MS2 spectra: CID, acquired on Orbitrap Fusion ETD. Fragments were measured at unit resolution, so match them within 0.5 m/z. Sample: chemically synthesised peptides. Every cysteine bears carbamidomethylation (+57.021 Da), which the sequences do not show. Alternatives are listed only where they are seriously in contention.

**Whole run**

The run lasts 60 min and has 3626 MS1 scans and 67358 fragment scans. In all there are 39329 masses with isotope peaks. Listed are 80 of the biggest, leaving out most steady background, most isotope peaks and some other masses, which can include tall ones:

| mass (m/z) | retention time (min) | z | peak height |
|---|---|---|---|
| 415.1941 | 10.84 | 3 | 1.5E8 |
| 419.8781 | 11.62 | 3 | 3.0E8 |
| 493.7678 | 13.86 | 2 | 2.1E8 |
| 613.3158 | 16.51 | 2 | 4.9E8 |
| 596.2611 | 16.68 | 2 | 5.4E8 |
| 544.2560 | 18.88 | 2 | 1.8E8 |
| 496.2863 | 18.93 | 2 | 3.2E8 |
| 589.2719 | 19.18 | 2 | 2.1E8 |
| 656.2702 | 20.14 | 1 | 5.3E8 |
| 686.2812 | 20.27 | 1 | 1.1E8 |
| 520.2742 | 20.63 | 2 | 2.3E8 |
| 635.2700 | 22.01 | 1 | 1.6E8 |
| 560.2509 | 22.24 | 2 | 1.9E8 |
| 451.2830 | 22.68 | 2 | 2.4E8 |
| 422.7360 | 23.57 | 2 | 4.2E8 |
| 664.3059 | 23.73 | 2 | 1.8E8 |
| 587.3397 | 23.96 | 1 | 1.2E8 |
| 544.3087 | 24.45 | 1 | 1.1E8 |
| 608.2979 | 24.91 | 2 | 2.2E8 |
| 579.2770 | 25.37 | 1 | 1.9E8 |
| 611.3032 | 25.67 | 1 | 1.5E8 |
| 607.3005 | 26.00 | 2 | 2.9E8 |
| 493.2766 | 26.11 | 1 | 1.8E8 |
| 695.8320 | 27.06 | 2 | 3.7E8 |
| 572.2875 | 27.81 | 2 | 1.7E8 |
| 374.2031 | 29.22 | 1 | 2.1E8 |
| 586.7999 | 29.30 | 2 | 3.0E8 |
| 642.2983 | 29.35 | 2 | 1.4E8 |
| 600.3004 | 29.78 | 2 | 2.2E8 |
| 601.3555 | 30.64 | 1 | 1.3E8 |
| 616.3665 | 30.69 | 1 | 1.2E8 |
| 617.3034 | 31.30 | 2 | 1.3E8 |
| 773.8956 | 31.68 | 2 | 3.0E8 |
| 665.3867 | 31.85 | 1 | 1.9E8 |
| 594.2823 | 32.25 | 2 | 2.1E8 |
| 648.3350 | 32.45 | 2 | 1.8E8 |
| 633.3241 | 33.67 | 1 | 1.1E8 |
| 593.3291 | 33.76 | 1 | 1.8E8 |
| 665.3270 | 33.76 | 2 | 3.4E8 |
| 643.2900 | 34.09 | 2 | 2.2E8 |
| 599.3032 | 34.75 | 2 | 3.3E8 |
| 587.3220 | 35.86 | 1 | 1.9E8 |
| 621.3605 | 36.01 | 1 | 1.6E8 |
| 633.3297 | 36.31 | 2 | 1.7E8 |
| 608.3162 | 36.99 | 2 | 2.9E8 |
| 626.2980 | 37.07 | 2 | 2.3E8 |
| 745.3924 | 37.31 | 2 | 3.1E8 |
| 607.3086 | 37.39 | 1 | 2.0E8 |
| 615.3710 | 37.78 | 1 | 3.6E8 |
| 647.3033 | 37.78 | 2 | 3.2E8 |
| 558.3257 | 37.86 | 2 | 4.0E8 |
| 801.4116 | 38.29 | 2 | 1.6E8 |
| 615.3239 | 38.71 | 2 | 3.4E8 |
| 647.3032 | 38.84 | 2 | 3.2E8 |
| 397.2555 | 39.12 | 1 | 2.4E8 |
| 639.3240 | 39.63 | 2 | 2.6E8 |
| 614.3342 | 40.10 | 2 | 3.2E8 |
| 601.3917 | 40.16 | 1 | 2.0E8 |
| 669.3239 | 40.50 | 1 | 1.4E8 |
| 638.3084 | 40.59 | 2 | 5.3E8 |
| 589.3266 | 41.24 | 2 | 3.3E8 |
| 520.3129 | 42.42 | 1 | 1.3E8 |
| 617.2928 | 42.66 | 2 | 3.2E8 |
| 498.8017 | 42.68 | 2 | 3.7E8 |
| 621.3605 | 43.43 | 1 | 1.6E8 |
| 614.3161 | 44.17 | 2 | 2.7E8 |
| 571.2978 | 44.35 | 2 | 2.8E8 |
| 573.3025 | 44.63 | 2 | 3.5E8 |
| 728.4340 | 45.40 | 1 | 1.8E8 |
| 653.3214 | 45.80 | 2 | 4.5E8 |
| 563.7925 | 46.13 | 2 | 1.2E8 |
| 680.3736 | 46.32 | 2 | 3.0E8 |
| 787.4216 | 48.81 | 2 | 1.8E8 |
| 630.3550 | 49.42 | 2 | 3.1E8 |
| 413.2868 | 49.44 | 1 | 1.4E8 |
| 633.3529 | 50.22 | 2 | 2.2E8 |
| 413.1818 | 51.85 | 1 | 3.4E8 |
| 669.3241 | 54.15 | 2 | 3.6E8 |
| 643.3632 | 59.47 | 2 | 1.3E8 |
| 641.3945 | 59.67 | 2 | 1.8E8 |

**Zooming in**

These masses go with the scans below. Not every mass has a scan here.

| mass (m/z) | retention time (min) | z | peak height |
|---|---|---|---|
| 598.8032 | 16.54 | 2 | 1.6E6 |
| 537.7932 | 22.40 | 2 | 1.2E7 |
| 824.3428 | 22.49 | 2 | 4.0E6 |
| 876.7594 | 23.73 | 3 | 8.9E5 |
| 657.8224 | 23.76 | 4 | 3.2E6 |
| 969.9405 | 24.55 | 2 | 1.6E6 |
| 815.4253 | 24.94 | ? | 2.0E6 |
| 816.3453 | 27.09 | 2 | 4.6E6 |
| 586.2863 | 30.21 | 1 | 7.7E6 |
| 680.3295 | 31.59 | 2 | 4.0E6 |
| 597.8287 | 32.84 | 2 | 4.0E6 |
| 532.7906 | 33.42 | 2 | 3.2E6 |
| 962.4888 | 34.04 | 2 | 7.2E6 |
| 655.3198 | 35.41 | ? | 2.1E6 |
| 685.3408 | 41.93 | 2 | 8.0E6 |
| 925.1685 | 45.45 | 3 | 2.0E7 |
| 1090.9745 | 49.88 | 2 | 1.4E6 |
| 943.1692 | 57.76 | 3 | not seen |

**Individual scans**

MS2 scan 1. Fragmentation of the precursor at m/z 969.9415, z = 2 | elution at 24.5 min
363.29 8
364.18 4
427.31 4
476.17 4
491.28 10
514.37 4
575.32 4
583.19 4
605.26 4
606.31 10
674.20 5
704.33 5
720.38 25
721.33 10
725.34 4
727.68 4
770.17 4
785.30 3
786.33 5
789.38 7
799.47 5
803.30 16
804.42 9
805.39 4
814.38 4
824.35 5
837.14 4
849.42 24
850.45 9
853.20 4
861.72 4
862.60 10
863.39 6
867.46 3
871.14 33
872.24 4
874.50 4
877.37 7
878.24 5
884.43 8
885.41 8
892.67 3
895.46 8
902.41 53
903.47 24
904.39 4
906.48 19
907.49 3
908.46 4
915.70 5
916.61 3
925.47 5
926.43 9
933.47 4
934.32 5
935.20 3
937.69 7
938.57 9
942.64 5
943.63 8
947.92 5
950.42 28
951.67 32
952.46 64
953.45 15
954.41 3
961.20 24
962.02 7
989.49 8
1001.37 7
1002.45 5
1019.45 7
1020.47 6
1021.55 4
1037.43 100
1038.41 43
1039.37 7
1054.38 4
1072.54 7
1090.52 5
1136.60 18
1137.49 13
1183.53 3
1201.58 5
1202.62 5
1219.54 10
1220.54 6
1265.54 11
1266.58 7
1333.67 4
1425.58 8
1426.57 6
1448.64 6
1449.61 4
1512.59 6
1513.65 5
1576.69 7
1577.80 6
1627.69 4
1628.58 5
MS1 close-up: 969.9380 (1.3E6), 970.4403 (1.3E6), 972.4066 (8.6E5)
Interpreted peaks:
y3	363.29
y4	491.28
y5	606.31
y6	720.38
y7	849.42
y8	950.42
y9	1037.43
y10	1136.60
y11	1265.54
y12	1425.58
y13	1512.59
y14	1627.69
y14++	814.38
y15++	871.14
b4	427.31
b5	514.37
b7	803.30
b8	902.41
b9	989.49
b10	1090.52
b11	1219.54
b12	1333.67
b13	1448.64
b14	1576.69
y8-NH3	933.47
y9-H2O	1019.45
b7-H2O	785.30
b8-H2O	884.43
b10-H2O	1072.54
b11-H2O	1201.58
parent-H2O++	961.20
y6 isotope	721.33
b7 isotope	804.42
y7 isotope	850.45
b8 isotope	903.47
y9 isotope	1038.41
y10 isotope	1137.49
b11-H2O isotope	1202.62
b11 isotope	1220.54
y11 isotope	1266.58
y12 isotope	1426.57
b13 isotope	1449.61
y13 isotope	1513.65
b14 isotope	1577.80
y14 isotope	1628.58
Candidate: VVLDSCEVSTENDQSTR
How sure: almost certain

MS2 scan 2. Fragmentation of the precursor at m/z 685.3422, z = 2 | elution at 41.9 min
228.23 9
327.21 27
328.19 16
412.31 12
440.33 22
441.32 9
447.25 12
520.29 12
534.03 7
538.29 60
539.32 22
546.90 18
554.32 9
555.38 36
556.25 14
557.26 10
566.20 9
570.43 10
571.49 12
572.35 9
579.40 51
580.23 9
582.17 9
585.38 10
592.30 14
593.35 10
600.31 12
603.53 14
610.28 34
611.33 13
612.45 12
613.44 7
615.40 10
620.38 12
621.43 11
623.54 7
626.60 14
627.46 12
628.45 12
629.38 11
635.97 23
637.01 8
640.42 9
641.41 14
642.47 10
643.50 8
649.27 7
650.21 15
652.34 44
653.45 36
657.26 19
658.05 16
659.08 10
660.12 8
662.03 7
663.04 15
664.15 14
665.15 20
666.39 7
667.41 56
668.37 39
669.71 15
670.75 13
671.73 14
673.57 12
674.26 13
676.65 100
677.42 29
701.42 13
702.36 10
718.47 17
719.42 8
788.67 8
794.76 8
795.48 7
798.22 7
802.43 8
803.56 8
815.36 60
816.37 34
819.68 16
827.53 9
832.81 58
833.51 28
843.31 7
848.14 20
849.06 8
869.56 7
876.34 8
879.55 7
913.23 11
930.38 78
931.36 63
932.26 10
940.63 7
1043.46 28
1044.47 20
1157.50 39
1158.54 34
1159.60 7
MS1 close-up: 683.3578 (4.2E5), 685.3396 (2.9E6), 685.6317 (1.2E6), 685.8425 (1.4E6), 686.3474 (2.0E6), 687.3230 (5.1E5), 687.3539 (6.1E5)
Interpreted peaks:
y5	538.29
y6	652.34
y7	815.36
y8	930.38
y9	1043.46
y10	1157.50
y10++	579.40
y11++	635.97
b3	327.21
b4	440.33
b5	555.38
b6	718.47
y5-H2O	520.29
a4	412.31
parent-H2O++	676.65
y5 isotope	539.32
b5 isotope	556.25
b6 isotope	719.42
y7 isotope	816.37
y9 isotope	1044.47
y10 isotope	1158.54
Candidate: VLNLDYNPLGDH
How sure: almost certain

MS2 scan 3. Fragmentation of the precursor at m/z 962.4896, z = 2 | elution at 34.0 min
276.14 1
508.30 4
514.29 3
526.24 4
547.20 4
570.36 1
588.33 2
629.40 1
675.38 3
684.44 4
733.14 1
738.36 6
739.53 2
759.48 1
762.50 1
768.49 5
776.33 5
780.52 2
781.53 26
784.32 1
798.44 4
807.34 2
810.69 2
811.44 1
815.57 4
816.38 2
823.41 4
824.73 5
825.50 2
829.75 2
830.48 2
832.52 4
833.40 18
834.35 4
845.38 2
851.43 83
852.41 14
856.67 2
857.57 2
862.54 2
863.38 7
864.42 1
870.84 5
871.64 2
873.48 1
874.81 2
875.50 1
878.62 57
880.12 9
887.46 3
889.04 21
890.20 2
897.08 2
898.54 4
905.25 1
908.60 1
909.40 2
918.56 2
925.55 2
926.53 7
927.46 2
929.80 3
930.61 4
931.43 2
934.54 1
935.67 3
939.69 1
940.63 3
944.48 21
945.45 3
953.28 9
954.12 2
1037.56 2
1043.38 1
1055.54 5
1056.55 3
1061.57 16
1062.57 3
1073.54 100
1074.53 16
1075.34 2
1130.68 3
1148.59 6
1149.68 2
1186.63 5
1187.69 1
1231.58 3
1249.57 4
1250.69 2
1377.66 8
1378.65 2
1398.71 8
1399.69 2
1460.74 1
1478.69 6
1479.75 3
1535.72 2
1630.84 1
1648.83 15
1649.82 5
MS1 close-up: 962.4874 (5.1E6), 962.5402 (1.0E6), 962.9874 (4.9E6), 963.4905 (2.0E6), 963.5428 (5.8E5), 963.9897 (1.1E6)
Interpreted peaks:
y2	276.14
y5	547.20
y6	675.38
y7	776.33
y8	863.38
y10	1073.54
y11	1186.63
y13	1398.71
b5	526.24
b7	738.36
b8	851.43
b10	1061.57
b11	1148.59
b12	1249.57
b13	1377.66
b14	1478.69
b15	1535.72
b16	1648.83
b17++	889.04
y10-H2O	1055.54
b5-H2O	508.30
b8-H2O	833.40
b9-H2O	930.61
b11-H2O	1130.68
b12-H2O	1231.58
b17-H2O++	880.12
a8	823.41
parent-H2O++	953.28
b7 isotope	739.53
b8 isotope	852.41
y8 isotope	864.42
b9-H2O isotope	931.43
b10 isotope	1062.57
y10 isotope	1074.53
b11 isotope	1149.68
y11 isotope	1187.69
b12 isotope	1250.69
b13 isotope	1378.65
y13 isotope	1399.69
b14 isotope	1479.75
b16 isotope	1649.82
Candidate: ISHTSPDIPLSTQTGIQE
How sure: almost certain

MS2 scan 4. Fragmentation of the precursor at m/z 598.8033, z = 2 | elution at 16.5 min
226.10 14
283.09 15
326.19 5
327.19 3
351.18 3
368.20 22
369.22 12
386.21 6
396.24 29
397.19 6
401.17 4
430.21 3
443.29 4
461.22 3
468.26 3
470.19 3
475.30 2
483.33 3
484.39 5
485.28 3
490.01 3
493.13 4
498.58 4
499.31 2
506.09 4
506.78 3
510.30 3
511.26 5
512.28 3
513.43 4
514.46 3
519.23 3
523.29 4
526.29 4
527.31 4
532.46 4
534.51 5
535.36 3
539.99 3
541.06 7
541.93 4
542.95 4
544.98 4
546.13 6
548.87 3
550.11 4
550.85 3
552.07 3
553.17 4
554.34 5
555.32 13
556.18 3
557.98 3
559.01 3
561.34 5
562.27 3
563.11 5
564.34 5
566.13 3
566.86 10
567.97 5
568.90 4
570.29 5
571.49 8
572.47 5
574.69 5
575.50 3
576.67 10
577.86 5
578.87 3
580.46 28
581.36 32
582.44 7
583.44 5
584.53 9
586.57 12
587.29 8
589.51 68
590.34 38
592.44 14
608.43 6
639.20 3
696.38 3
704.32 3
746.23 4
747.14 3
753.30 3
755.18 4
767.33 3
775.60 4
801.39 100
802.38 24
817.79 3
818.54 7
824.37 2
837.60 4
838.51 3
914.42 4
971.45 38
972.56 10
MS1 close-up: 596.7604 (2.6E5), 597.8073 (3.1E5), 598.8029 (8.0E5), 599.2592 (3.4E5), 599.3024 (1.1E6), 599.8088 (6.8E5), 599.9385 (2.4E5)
Interpreted peaks:
y4	461.22
y6	704.32
y7	801.39
y9	971.45
b2	226.10
b3	283.09
b4	396.24
b5-H2O	475.30
a4	368.20
b4 isotope	397.19
y7 isotope	802.38
y9 isotope	972.56
Candidate: PQGLPDQQASR
How sure: almost certain

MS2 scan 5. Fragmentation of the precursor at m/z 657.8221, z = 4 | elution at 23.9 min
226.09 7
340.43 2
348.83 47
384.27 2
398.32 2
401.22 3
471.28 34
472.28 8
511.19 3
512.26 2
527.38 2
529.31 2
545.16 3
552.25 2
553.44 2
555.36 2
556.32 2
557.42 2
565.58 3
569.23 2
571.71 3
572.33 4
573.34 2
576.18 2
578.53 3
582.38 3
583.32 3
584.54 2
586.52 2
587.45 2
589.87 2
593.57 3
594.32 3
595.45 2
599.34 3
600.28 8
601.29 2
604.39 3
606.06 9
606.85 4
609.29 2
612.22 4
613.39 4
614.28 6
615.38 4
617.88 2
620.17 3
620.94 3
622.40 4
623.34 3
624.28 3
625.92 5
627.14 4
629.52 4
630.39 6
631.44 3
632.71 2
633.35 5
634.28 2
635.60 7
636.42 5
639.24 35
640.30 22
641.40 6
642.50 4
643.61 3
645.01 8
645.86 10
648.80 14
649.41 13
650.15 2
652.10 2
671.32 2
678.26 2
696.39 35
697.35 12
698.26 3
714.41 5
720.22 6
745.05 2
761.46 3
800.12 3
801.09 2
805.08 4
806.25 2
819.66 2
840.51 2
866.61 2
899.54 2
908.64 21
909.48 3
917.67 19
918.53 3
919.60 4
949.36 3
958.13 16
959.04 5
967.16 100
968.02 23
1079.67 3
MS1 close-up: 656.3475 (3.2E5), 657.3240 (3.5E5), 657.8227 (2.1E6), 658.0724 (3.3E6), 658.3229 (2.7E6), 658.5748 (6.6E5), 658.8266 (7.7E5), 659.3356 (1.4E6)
Interpreted peaks:
y4	471.28
y5	599.34
y6	696.39
y6++	348.83
b10	949.36
b18++	917.67
b19++	967.16
b18-H2O++	908.64
b18-H2O+++	606.06
b19-H2O++	958.13
y4 isotope	472.28
y6 isotope	697.35
Candidate: GPNQSHGIGTASWNHSTTVPQPQAR
How sure: almost certain

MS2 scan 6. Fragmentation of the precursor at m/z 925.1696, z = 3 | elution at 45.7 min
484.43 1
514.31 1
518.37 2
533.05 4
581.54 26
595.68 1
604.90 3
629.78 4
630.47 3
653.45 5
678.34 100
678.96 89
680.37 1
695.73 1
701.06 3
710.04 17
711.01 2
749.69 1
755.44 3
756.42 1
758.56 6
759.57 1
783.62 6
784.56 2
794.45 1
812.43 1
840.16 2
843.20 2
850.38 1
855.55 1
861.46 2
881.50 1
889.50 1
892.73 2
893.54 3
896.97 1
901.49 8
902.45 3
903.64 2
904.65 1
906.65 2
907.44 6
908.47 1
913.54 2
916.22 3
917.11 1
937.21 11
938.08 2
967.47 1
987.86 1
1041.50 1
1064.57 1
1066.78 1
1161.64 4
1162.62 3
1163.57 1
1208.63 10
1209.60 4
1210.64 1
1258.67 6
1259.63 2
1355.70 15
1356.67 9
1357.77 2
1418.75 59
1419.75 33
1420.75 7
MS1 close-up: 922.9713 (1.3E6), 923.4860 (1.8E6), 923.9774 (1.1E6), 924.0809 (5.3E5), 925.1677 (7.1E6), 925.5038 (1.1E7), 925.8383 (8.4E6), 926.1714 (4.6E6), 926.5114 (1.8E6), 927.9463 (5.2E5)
Interpreted peaks:
y6	755.44
y10	1161.64
y10++	581.54
y11	1258.67
y11++	629.78
y12	1355.70
y12++	678.34
y14++	783.62
y17++	937.21
b8	901.49
b11	1208.63
b11++	604.90
b13	1418.75
b13++	710.04
b14++	758.56
b13-H2O++	701.06
y6 isotope	756.42
b8 isotope	902.45
y10 isotope	1162.62
b11 isotope	1209.60
y11 isotope	1259.63
y12 isotope	1356.67
b13 isotope	1419.75
Candidate: SLNERAETPPLPIPPPPPDIQPLER
How sure: almost certain

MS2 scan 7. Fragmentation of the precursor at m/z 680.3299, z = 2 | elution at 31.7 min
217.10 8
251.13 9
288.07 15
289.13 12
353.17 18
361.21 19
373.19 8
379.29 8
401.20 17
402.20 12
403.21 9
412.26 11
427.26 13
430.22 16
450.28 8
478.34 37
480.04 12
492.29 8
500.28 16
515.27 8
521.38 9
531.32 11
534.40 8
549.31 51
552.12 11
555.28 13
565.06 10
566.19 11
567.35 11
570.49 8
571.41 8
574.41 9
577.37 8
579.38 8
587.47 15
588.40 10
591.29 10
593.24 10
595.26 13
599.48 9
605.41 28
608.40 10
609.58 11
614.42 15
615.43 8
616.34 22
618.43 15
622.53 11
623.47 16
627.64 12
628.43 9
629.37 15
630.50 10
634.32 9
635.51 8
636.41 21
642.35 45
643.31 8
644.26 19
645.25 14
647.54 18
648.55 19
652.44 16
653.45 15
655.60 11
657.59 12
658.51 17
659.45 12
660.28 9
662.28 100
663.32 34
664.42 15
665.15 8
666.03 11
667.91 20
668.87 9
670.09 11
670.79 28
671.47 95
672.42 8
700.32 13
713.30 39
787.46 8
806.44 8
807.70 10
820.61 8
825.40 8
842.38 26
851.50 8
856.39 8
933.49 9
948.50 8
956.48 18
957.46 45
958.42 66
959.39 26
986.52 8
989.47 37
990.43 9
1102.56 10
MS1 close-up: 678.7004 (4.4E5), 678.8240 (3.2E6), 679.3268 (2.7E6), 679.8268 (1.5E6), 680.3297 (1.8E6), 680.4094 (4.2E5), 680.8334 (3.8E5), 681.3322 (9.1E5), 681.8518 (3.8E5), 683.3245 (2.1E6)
Interpreted peaks:
y4	427.26
y5	555.28
y6	642.35
y7	713.30
y8	842.38
y9	989.47
y10	1102.56
b8	933.49
y8-NH3	825.40
b3-H2O	353.17
b4-H2O	500.28
b5-H2O	629.37
b6-H2O	700.32
parent-H2O++	671.47
y6 isotope	643.31
y9 isotope	990.43
Candidate: EQIFEASQAHLS
How sure: almost certain

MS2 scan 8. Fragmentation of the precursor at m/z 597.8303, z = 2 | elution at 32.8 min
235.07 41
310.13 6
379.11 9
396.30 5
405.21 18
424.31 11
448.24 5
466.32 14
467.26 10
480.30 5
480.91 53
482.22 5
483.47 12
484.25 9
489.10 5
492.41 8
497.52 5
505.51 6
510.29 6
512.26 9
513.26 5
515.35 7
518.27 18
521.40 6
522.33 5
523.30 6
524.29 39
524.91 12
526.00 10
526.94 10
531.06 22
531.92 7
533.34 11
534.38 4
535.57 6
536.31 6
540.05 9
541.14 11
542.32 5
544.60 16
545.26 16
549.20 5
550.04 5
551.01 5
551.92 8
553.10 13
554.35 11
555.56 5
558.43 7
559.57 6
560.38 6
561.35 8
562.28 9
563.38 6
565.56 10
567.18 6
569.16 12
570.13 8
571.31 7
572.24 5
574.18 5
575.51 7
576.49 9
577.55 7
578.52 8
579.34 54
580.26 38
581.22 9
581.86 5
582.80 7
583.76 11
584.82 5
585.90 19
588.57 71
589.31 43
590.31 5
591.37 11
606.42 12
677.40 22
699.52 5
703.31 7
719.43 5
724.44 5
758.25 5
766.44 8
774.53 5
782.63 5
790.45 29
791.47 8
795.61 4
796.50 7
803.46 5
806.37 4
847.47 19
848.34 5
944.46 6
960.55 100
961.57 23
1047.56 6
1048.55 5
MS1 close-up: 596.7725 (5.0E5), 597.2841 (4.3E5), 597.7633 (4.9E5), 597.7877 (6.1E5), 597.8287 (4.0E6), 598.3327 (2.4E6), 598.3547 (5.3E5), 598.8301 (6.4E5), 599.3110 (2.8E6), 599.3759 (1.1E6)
Interpreted peaks:
y2	235.07
y4	405.21
y5	518.27
y6	589.31
y9	944.46
b3	379.11
b5	606.42
b6	677.40
b7	790.45
b8	847.47
b9	960.55
b9++	480.91
b10	1047.56
b10++	524.29
parent-H2O++	588.57
y6 isotope	590.31
b7 isotope	791.47
b8 isotope	848.34
b9 isotope	961.57
b10 isotope	1048.55
Candidate: HIQQVALGISE
How sure: almost certain

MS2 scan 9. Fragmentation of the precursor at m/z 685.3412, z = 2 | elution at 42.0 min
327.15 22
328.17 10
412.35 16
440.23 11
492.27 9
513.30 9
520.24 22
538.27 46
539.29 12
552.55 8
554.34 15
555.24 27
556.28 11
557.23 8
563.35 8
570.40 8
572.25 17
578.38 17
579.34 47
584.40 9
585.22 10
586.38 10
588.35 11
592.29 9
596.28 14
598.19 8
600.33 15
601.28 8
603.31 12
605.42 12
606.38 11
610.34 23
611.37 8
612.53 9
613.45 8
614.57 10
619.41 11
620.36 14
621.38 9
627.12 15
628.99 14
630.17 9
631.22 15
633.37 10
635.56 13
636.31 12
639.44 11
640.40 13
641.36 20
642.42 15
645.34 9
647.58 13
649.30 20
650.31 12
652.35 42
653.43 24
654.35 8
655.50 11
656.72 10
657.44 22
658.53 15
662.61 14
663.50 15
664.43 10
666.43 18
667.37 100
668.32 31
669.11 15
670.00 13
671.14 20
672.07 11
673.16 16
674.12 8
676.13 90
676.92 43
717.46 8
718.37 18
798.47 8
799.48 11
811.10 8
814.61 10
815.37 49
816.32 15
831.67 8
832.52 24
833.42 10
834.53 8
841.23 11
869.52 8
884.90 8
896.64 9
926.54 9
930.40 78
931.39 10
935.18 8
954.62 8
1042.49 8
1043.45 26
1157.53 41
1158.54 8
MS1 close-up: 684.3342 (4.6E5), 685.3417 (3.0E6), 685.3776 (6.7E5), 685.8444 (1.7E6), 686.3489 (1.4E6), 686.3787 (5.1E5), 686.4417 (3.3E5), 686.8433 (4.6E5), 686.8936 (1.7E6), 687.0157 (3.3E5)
The same precursor as scan 2 and at about the same time. The peaks in common include that scan's b6, y5, y6, y7, y8, y9, y10 and y10++.
Interpreted peaks:
y3	328.17
y5	538.27
y6	652.35
y7	815.37
y8	930.40
y9	1043.45
y10	1157.53
y10++	579.34
b3	327.15
b4	440.23
b5	555.24
b6	718.37
b7	832.52
b9	1042.49
y5-H2O	520.24
y10-H2O++	570.40
parent-H2O++	676.13
y5 isotope	539.29
b5 isotope	556.28
y7 isotope	816.32
b7 isotope	833.42
y8 isotope	931.39
y10 isotope	1158.54
Candidate: VLNLDYNPLGDH
How sure: almost certain

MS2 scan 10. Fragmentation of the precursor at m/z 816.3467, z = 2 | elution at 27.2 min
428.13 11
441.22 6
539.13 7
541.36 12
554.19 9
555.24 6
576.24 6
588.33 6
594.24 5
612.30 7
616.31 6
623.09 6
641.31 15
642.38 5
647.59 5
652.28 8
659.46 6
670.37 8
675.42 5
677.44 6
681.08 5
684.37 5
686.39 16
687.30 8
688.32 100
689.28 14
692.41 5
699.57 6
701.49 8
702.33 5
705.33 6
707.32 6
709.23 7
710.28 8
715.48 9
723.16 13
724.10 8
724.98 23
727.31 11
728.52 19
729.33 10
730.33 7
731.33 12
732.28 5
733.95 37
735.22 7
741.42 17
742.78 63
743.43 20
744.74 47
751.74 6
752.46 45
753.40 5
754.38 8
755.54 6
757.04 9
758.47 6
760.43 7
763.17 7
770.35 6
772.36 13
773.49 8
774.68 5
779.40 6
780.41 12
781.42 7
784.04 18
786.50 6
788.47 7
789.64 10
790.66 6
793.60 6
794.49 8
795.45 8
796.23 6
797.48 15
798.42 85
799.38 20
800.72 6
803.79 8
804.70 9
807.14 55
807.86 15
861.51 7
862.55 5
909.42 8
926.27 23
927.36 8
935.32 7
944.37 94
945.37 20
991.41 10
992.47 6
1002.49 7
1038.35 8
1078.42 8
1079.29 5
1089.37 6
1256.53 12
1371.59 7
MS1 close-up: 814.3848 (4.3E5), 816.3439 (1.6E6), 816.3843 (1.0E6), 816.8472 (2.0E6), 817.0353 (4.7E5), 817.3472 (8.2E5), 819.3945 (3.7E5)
Interpreted peaks:
y6	688.32
y9	991.41
y10	1078.42
b4	441.22
b5	554.19
b6	641.31
b7	728.52
b9	944.37
b12	1256.53
b13	1371.59
b13++	686.39
b14++	742.78
y6-H2O	670.37
b7-H2O	710.28
b8-H2O	797.48
b9-H2O	926.27
parent-H2O++	807.14
b6 isotope	642.38
y6 isotope	689.28
b7 isotope	729.33
b9-H2O isotope	927.36
b9 isotope	945.37
y9 isotope	992.47
y10 isotope	1079.29
Candidate: GHMDLSSSEPSQDIE
How sure: almost certain

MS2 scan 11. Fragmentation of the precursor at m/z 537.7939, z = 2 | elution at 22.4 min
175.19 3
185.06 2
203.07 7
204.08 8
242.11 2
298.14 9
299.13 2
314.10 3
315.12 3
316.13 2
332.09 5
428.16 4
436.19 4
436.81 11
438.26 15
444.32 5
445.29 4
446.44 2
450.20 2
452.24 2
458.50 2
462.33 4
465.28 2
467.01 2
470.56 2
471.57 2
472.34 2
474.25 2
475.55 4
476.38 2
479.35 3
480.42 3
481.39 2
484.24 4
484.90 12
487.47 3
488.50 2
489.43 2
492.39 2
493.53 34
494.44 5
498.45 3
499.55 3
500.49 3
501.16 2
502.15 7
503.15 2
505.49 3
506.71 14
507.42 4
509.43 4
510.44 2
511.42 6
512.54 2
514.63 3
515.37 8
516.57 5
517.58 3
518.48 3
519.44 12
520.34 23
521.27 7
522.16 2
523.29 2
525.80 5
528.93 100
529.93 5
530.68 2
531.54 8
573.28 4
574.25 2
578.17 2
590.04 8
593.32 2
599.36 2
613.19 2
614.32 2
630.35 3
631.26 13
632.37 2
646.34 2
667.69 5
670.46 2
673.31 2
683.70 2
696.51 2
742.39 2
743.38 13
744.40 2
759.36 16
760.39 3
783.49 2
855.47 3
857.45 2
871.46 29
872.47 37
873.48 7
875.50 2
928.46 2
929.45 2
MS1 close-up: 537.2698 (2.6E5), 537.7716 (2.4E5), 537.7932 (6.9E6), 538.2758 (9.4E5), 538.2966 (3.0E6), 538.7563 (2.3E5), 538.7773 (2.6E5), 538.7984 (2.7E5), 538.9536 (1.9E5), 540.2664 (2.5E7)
Interpreted peaks:
y2	204.08
y3	332.09
y5	502.15
y6	631.26
y7	759.36
y8	872.47
y8++	436.81
b2	203.07
b4	444.32
b5	573.28
b6	630.35
b7	743.38
b8	871.46
b9++	493.53
y3-H2O	314.10
y3-NH3	315.12
y7-NH3	742.39
y8-NH3	855.47
b2-H2O	185.06
b3-H2O	298.14
parent-H2O++	528.93
y5 isotope	503.15
b5 isotope	574.25
y6 isotope	632.37
b7 isotope	744.40
y7 isotope	760.39
y8 isotope	873.48
Candidate: TTLKEGLQNA
How sure: almost certain

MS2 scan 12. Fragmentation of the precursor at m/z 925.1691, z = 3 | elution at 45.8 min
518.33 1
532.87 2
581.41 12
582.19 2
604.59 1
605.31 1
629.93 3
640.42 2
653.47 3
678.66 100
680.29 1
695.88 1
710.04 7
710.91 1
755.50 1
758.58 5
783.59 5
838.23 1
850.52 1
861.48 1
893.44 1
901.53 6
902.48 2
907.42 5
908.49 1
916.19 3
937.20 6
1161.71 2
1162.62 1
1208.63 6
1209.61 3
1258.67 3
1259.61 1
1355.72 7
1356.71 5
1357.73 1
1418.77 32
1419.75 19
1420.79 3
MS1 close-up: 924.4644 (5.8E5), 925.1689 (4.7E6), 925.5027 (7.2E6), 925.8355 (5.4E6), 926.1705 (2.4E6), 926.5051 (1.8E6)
The same precursor as scan 6 and at about the same time. The peaks in common include that scan's b14++, y10++, y11, y11++, y12, y12++, y14++ and y17++.
Interpreted peaks:
y9++	532.87
y10++	581.41
y11	1258.67
y11++	629.93
y12	1355.72
y12++	678.66
y14++	783.59
y17++	937.20
b8	901.53
b11	1208.63
b13	1418.77
b13++	710.04
b14++	758.58
b8 isotope	902.48
b11 isotope	1209.61
y11 isotope	1259.61
y12 isotope	1356.71
b13 isotope	1419.75
Candidate: SLNERAETPPLPIPPPPPDIQPLER
How sure: highly likely

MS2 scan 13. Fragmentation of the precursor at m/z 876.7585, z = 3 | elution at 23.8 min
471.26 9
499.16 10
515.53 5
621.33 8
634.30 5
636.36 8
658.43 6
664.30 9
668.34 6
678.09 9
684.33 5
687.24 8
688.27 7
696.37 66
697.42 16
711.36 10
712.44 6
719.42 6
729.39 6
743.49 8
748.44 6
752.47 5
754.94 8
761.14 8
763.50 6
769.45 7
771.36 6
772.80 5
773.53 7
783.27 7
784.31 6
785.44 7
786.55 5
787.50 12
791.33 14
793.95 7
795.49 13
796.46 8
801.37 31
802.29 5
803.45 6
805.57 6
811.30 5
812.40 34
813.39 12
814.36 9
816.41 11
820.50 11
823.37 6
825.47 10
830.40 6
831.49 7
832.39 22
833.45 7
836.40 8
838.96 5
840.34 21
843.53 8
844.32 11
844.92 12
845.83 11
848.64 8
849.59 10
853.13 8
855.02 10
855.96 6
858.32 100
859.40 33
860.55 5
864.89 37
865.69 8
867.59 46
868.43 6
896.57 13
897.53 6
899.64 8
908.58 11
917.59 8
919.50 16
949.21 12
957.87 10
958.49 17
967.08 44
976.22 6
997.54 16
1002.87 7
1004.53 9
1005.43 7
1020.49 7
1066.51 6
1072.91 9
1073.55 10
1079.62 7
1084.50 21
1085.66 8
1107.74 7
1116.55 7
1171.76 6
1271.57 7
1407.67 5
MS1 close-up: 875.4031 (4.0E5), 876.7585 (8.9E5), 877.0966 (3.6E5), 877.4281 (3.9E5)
The same neutral mass as scan 5, at another charge and at about the same time. The peaks in common include scan 5's b18++, b19++, y4 and y6.
Interpreted peaks:
y4	471.26
y6	696.37
y7	795.49
y8	896.57
y9	997.54
y10	1084.50
y12++	668.34
y15++	840.34
y17++	919.50
y18++	976.22
y19++	1004.53
y20++	1072.91
y21++	1116.55
y22+++	787.50
b6	621.33
b8	791.33
b11	1020.49
b14	1407.67
b15++	772.80
b16++	816.41
b18++	917.59
b19++	967.08
y10-H2O	1066.51
b9-H2O	830.40
b18-H2O++	908.58
y6 isotope	697.42
y7 isotope	796.46
y8 isotope	897.53
y10 isotope	1085.66
Candidate: GPNQSHGIGTASWNHSTTVPQPQAR
How sure: almost certain

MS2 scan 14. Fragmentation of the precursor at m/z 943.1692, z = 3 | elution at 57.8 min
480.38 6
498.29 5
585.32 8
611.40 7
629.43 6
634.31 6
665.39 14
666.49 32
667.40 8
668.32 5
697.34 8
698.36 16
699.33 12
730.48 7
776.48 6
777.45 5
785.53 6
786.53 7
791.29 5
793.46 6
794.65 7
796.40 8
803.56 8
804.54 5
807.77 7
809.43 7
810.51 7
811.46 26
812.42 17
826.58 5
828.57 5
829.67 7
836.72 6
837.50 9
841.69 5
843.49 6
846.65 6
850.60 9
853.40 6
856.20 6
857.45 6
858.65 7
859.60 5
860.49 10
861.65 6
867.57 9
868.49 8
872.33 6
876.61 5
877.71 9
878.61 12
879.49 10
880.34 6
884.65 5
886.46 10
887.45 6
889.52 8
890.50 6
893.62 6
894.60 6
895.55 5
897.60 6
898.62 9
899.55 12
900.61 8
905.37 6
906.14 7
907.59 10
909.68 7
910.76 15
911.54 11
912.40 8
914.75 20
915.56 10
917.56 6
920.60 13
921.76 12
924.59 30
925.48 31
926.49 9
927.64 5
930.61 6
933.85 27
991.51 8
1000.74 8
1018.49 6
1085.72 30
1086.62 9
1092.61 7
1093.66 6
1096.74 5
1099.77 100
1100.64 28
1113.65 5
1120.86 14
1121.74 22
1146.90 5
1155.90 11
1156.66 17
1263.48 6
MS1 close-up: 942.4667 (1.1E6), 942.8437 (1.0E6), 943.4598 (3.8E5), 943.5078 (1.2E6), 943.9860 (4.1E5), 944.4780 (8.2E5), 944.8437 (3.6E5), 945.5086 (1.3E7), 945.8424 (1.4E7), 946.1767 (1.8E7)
Interpreted peaks: -
Candidate: no reliable match

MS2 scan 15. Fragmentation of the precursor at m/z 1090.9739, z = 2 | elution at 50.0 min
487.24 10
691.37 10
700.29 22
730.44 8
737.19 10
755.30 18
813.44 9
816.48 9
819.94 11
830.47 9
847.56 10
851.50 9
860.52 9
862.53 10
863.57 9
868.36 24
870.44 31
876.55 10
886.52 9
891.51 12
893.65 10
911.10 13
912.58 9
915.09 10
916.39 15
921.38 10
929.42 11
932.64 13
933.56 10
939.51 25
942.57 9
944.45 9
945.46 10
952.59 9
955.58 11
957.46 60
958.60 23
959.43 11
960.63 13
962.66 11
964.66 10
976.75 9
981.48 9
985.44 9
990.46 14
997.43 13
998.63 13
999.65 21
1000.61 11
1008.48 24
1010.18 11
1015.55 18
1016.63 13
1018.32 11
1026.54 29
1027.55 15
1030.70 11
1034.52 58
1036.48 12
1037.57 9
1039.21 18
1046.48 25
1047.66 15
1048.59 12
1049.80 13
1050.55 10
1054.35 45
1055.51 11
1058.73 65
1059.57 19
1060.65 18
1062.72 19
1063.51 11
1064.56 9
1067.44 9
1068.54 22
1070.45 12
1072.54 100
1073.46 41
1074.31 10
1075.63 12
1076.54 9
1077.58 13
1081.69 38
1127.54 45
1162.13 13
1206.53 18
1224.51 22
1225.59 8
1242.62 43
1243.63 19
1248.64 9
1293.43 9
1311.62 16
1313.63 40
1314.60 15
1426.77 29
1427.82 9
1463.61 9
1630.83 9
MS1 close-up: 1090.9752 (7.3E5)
Interpreted peaks:
y4	487.24
y6	700.29
y7	813.44
y8	870.44
y9	957.46
y10	1070.45
y11	1127.54
y12	1242.62
y13	1313.63
y14	1426.77
y16	1630.83
b6	755.30
b7	868.36
b9	1054.35
b11	1224.51
b6-H2O	737.19
b8-H2O	921.38
b12-H2O	1293.43
b14-H2O	1463.61
parent-H2O++	1081.69
y9 isotope	958.60
b9 isotope	1055.51
y12 isotope	1243.63
y13 isotope	1314.60
y14 isotope	1427.82
Candidate: CDDCGFLADGLSGLNVHIAM(+15.99)
How sure: almost certain

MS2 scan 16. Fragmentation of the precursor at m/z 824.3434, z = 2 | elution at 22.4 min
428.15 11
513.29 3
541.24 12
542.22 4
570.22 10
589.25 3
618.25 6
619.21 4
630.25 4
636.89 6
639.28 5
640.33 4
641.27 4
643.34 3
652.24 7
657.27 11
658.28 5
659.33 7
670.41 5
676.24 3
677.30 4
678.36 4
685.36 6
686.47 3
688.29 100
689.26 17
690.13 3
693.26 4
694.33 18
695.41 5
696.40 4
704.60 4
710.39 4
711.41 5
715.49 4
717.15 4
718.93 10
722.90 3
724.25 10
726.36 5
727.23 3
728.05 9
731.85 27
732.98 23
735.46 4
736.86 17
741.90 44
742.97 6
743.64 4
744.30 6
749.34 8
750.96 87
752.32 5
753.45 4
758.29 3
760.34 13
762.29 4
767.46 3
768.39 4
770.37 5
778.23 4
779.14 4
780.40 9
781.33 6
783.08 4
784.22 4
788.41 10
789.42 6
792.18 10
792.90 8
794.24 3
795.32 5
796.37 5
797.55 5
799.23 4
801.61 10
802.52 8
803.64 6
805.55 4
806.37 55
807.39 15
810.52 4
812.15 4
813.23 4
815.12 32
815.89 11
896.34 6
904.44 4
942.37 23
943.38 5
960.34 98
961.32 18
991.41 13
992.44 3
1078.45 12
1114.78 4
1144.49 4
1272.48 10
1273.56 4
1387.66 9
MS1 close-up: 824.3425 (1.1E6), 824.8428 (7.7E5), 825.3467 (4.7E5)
Relative to scan 10, this peptide measures about 15.99 Da heavier. The peaks in common include that scan's y6, y9 and y10. Moved by the same mass: that scan's b5 to 570.22, b6 to 657.27, b7 to 744.30, b9 to 960.34, b12 to 1272.48.
Interpreted peaks:
y6	688.29
y8	904.44
y9	991.41
y10	1078.45
b5	570.22
b6	657.27
b7	744.30
b9	960.34
b11	1144.49
b12	1272.48
b13	1387.66
b13++	694.33
b14++	750.96
b6-H2O	639.28
b7-H2O	726.36
b8-H2O	813.23
b9-H2O	942.37
b14-H2O++	741.90
parent-H2O++	815.12
b6 isotope	658.28
y6 isotope	689.26
b9-H2O isotope	943.38
b9 isotope	961.32
y9 isotope	992.44
b12 isotope	1273.56
Candidate: GHM(+15.99)DLSSSEPSQDIE
How sure: almost certain

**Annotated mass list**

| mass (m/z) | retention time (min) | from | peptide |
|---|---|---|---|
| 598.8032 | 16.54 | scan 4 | PQGLPDQQASR |
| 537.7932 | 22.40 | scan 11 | TTLKEGLQNA |
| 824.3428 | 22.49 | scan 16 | GHM(+15.99)DLSSSEPSQDIE |
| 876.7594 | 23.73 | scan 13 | GPNQSHGIGTASWNHSTTVPQPQAR |
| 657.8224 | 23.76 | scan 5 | GPNQSHGIGTASWNHSTTVPQPQAR |
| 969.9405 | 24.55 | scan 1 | VVLDSCEVSTENDQSTR |
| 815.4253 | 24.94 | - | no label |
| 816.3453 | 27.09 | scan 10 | GHMDLSSSEPSQDIE |
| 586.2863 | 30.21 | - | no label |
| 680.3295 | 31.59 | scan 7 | EQIFEASQAHLS |
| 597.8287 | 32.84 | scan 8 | HIQQVALGISE |
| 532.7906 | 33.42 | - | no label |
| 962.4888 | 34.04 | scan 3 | ISHTSPDIPLSTQTGIQE |
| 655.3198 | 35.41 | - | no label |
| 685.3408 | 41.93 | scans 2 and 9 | VLNLDYNPLGDH |
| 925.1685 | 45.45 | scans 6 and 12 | SLNERAETPPLPIPPPPPDIQPLER |
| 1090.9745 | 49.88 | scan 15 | CDDCGFLADGLSGLNVHIAM(+15.99) |
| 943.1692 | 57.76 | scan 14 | no label |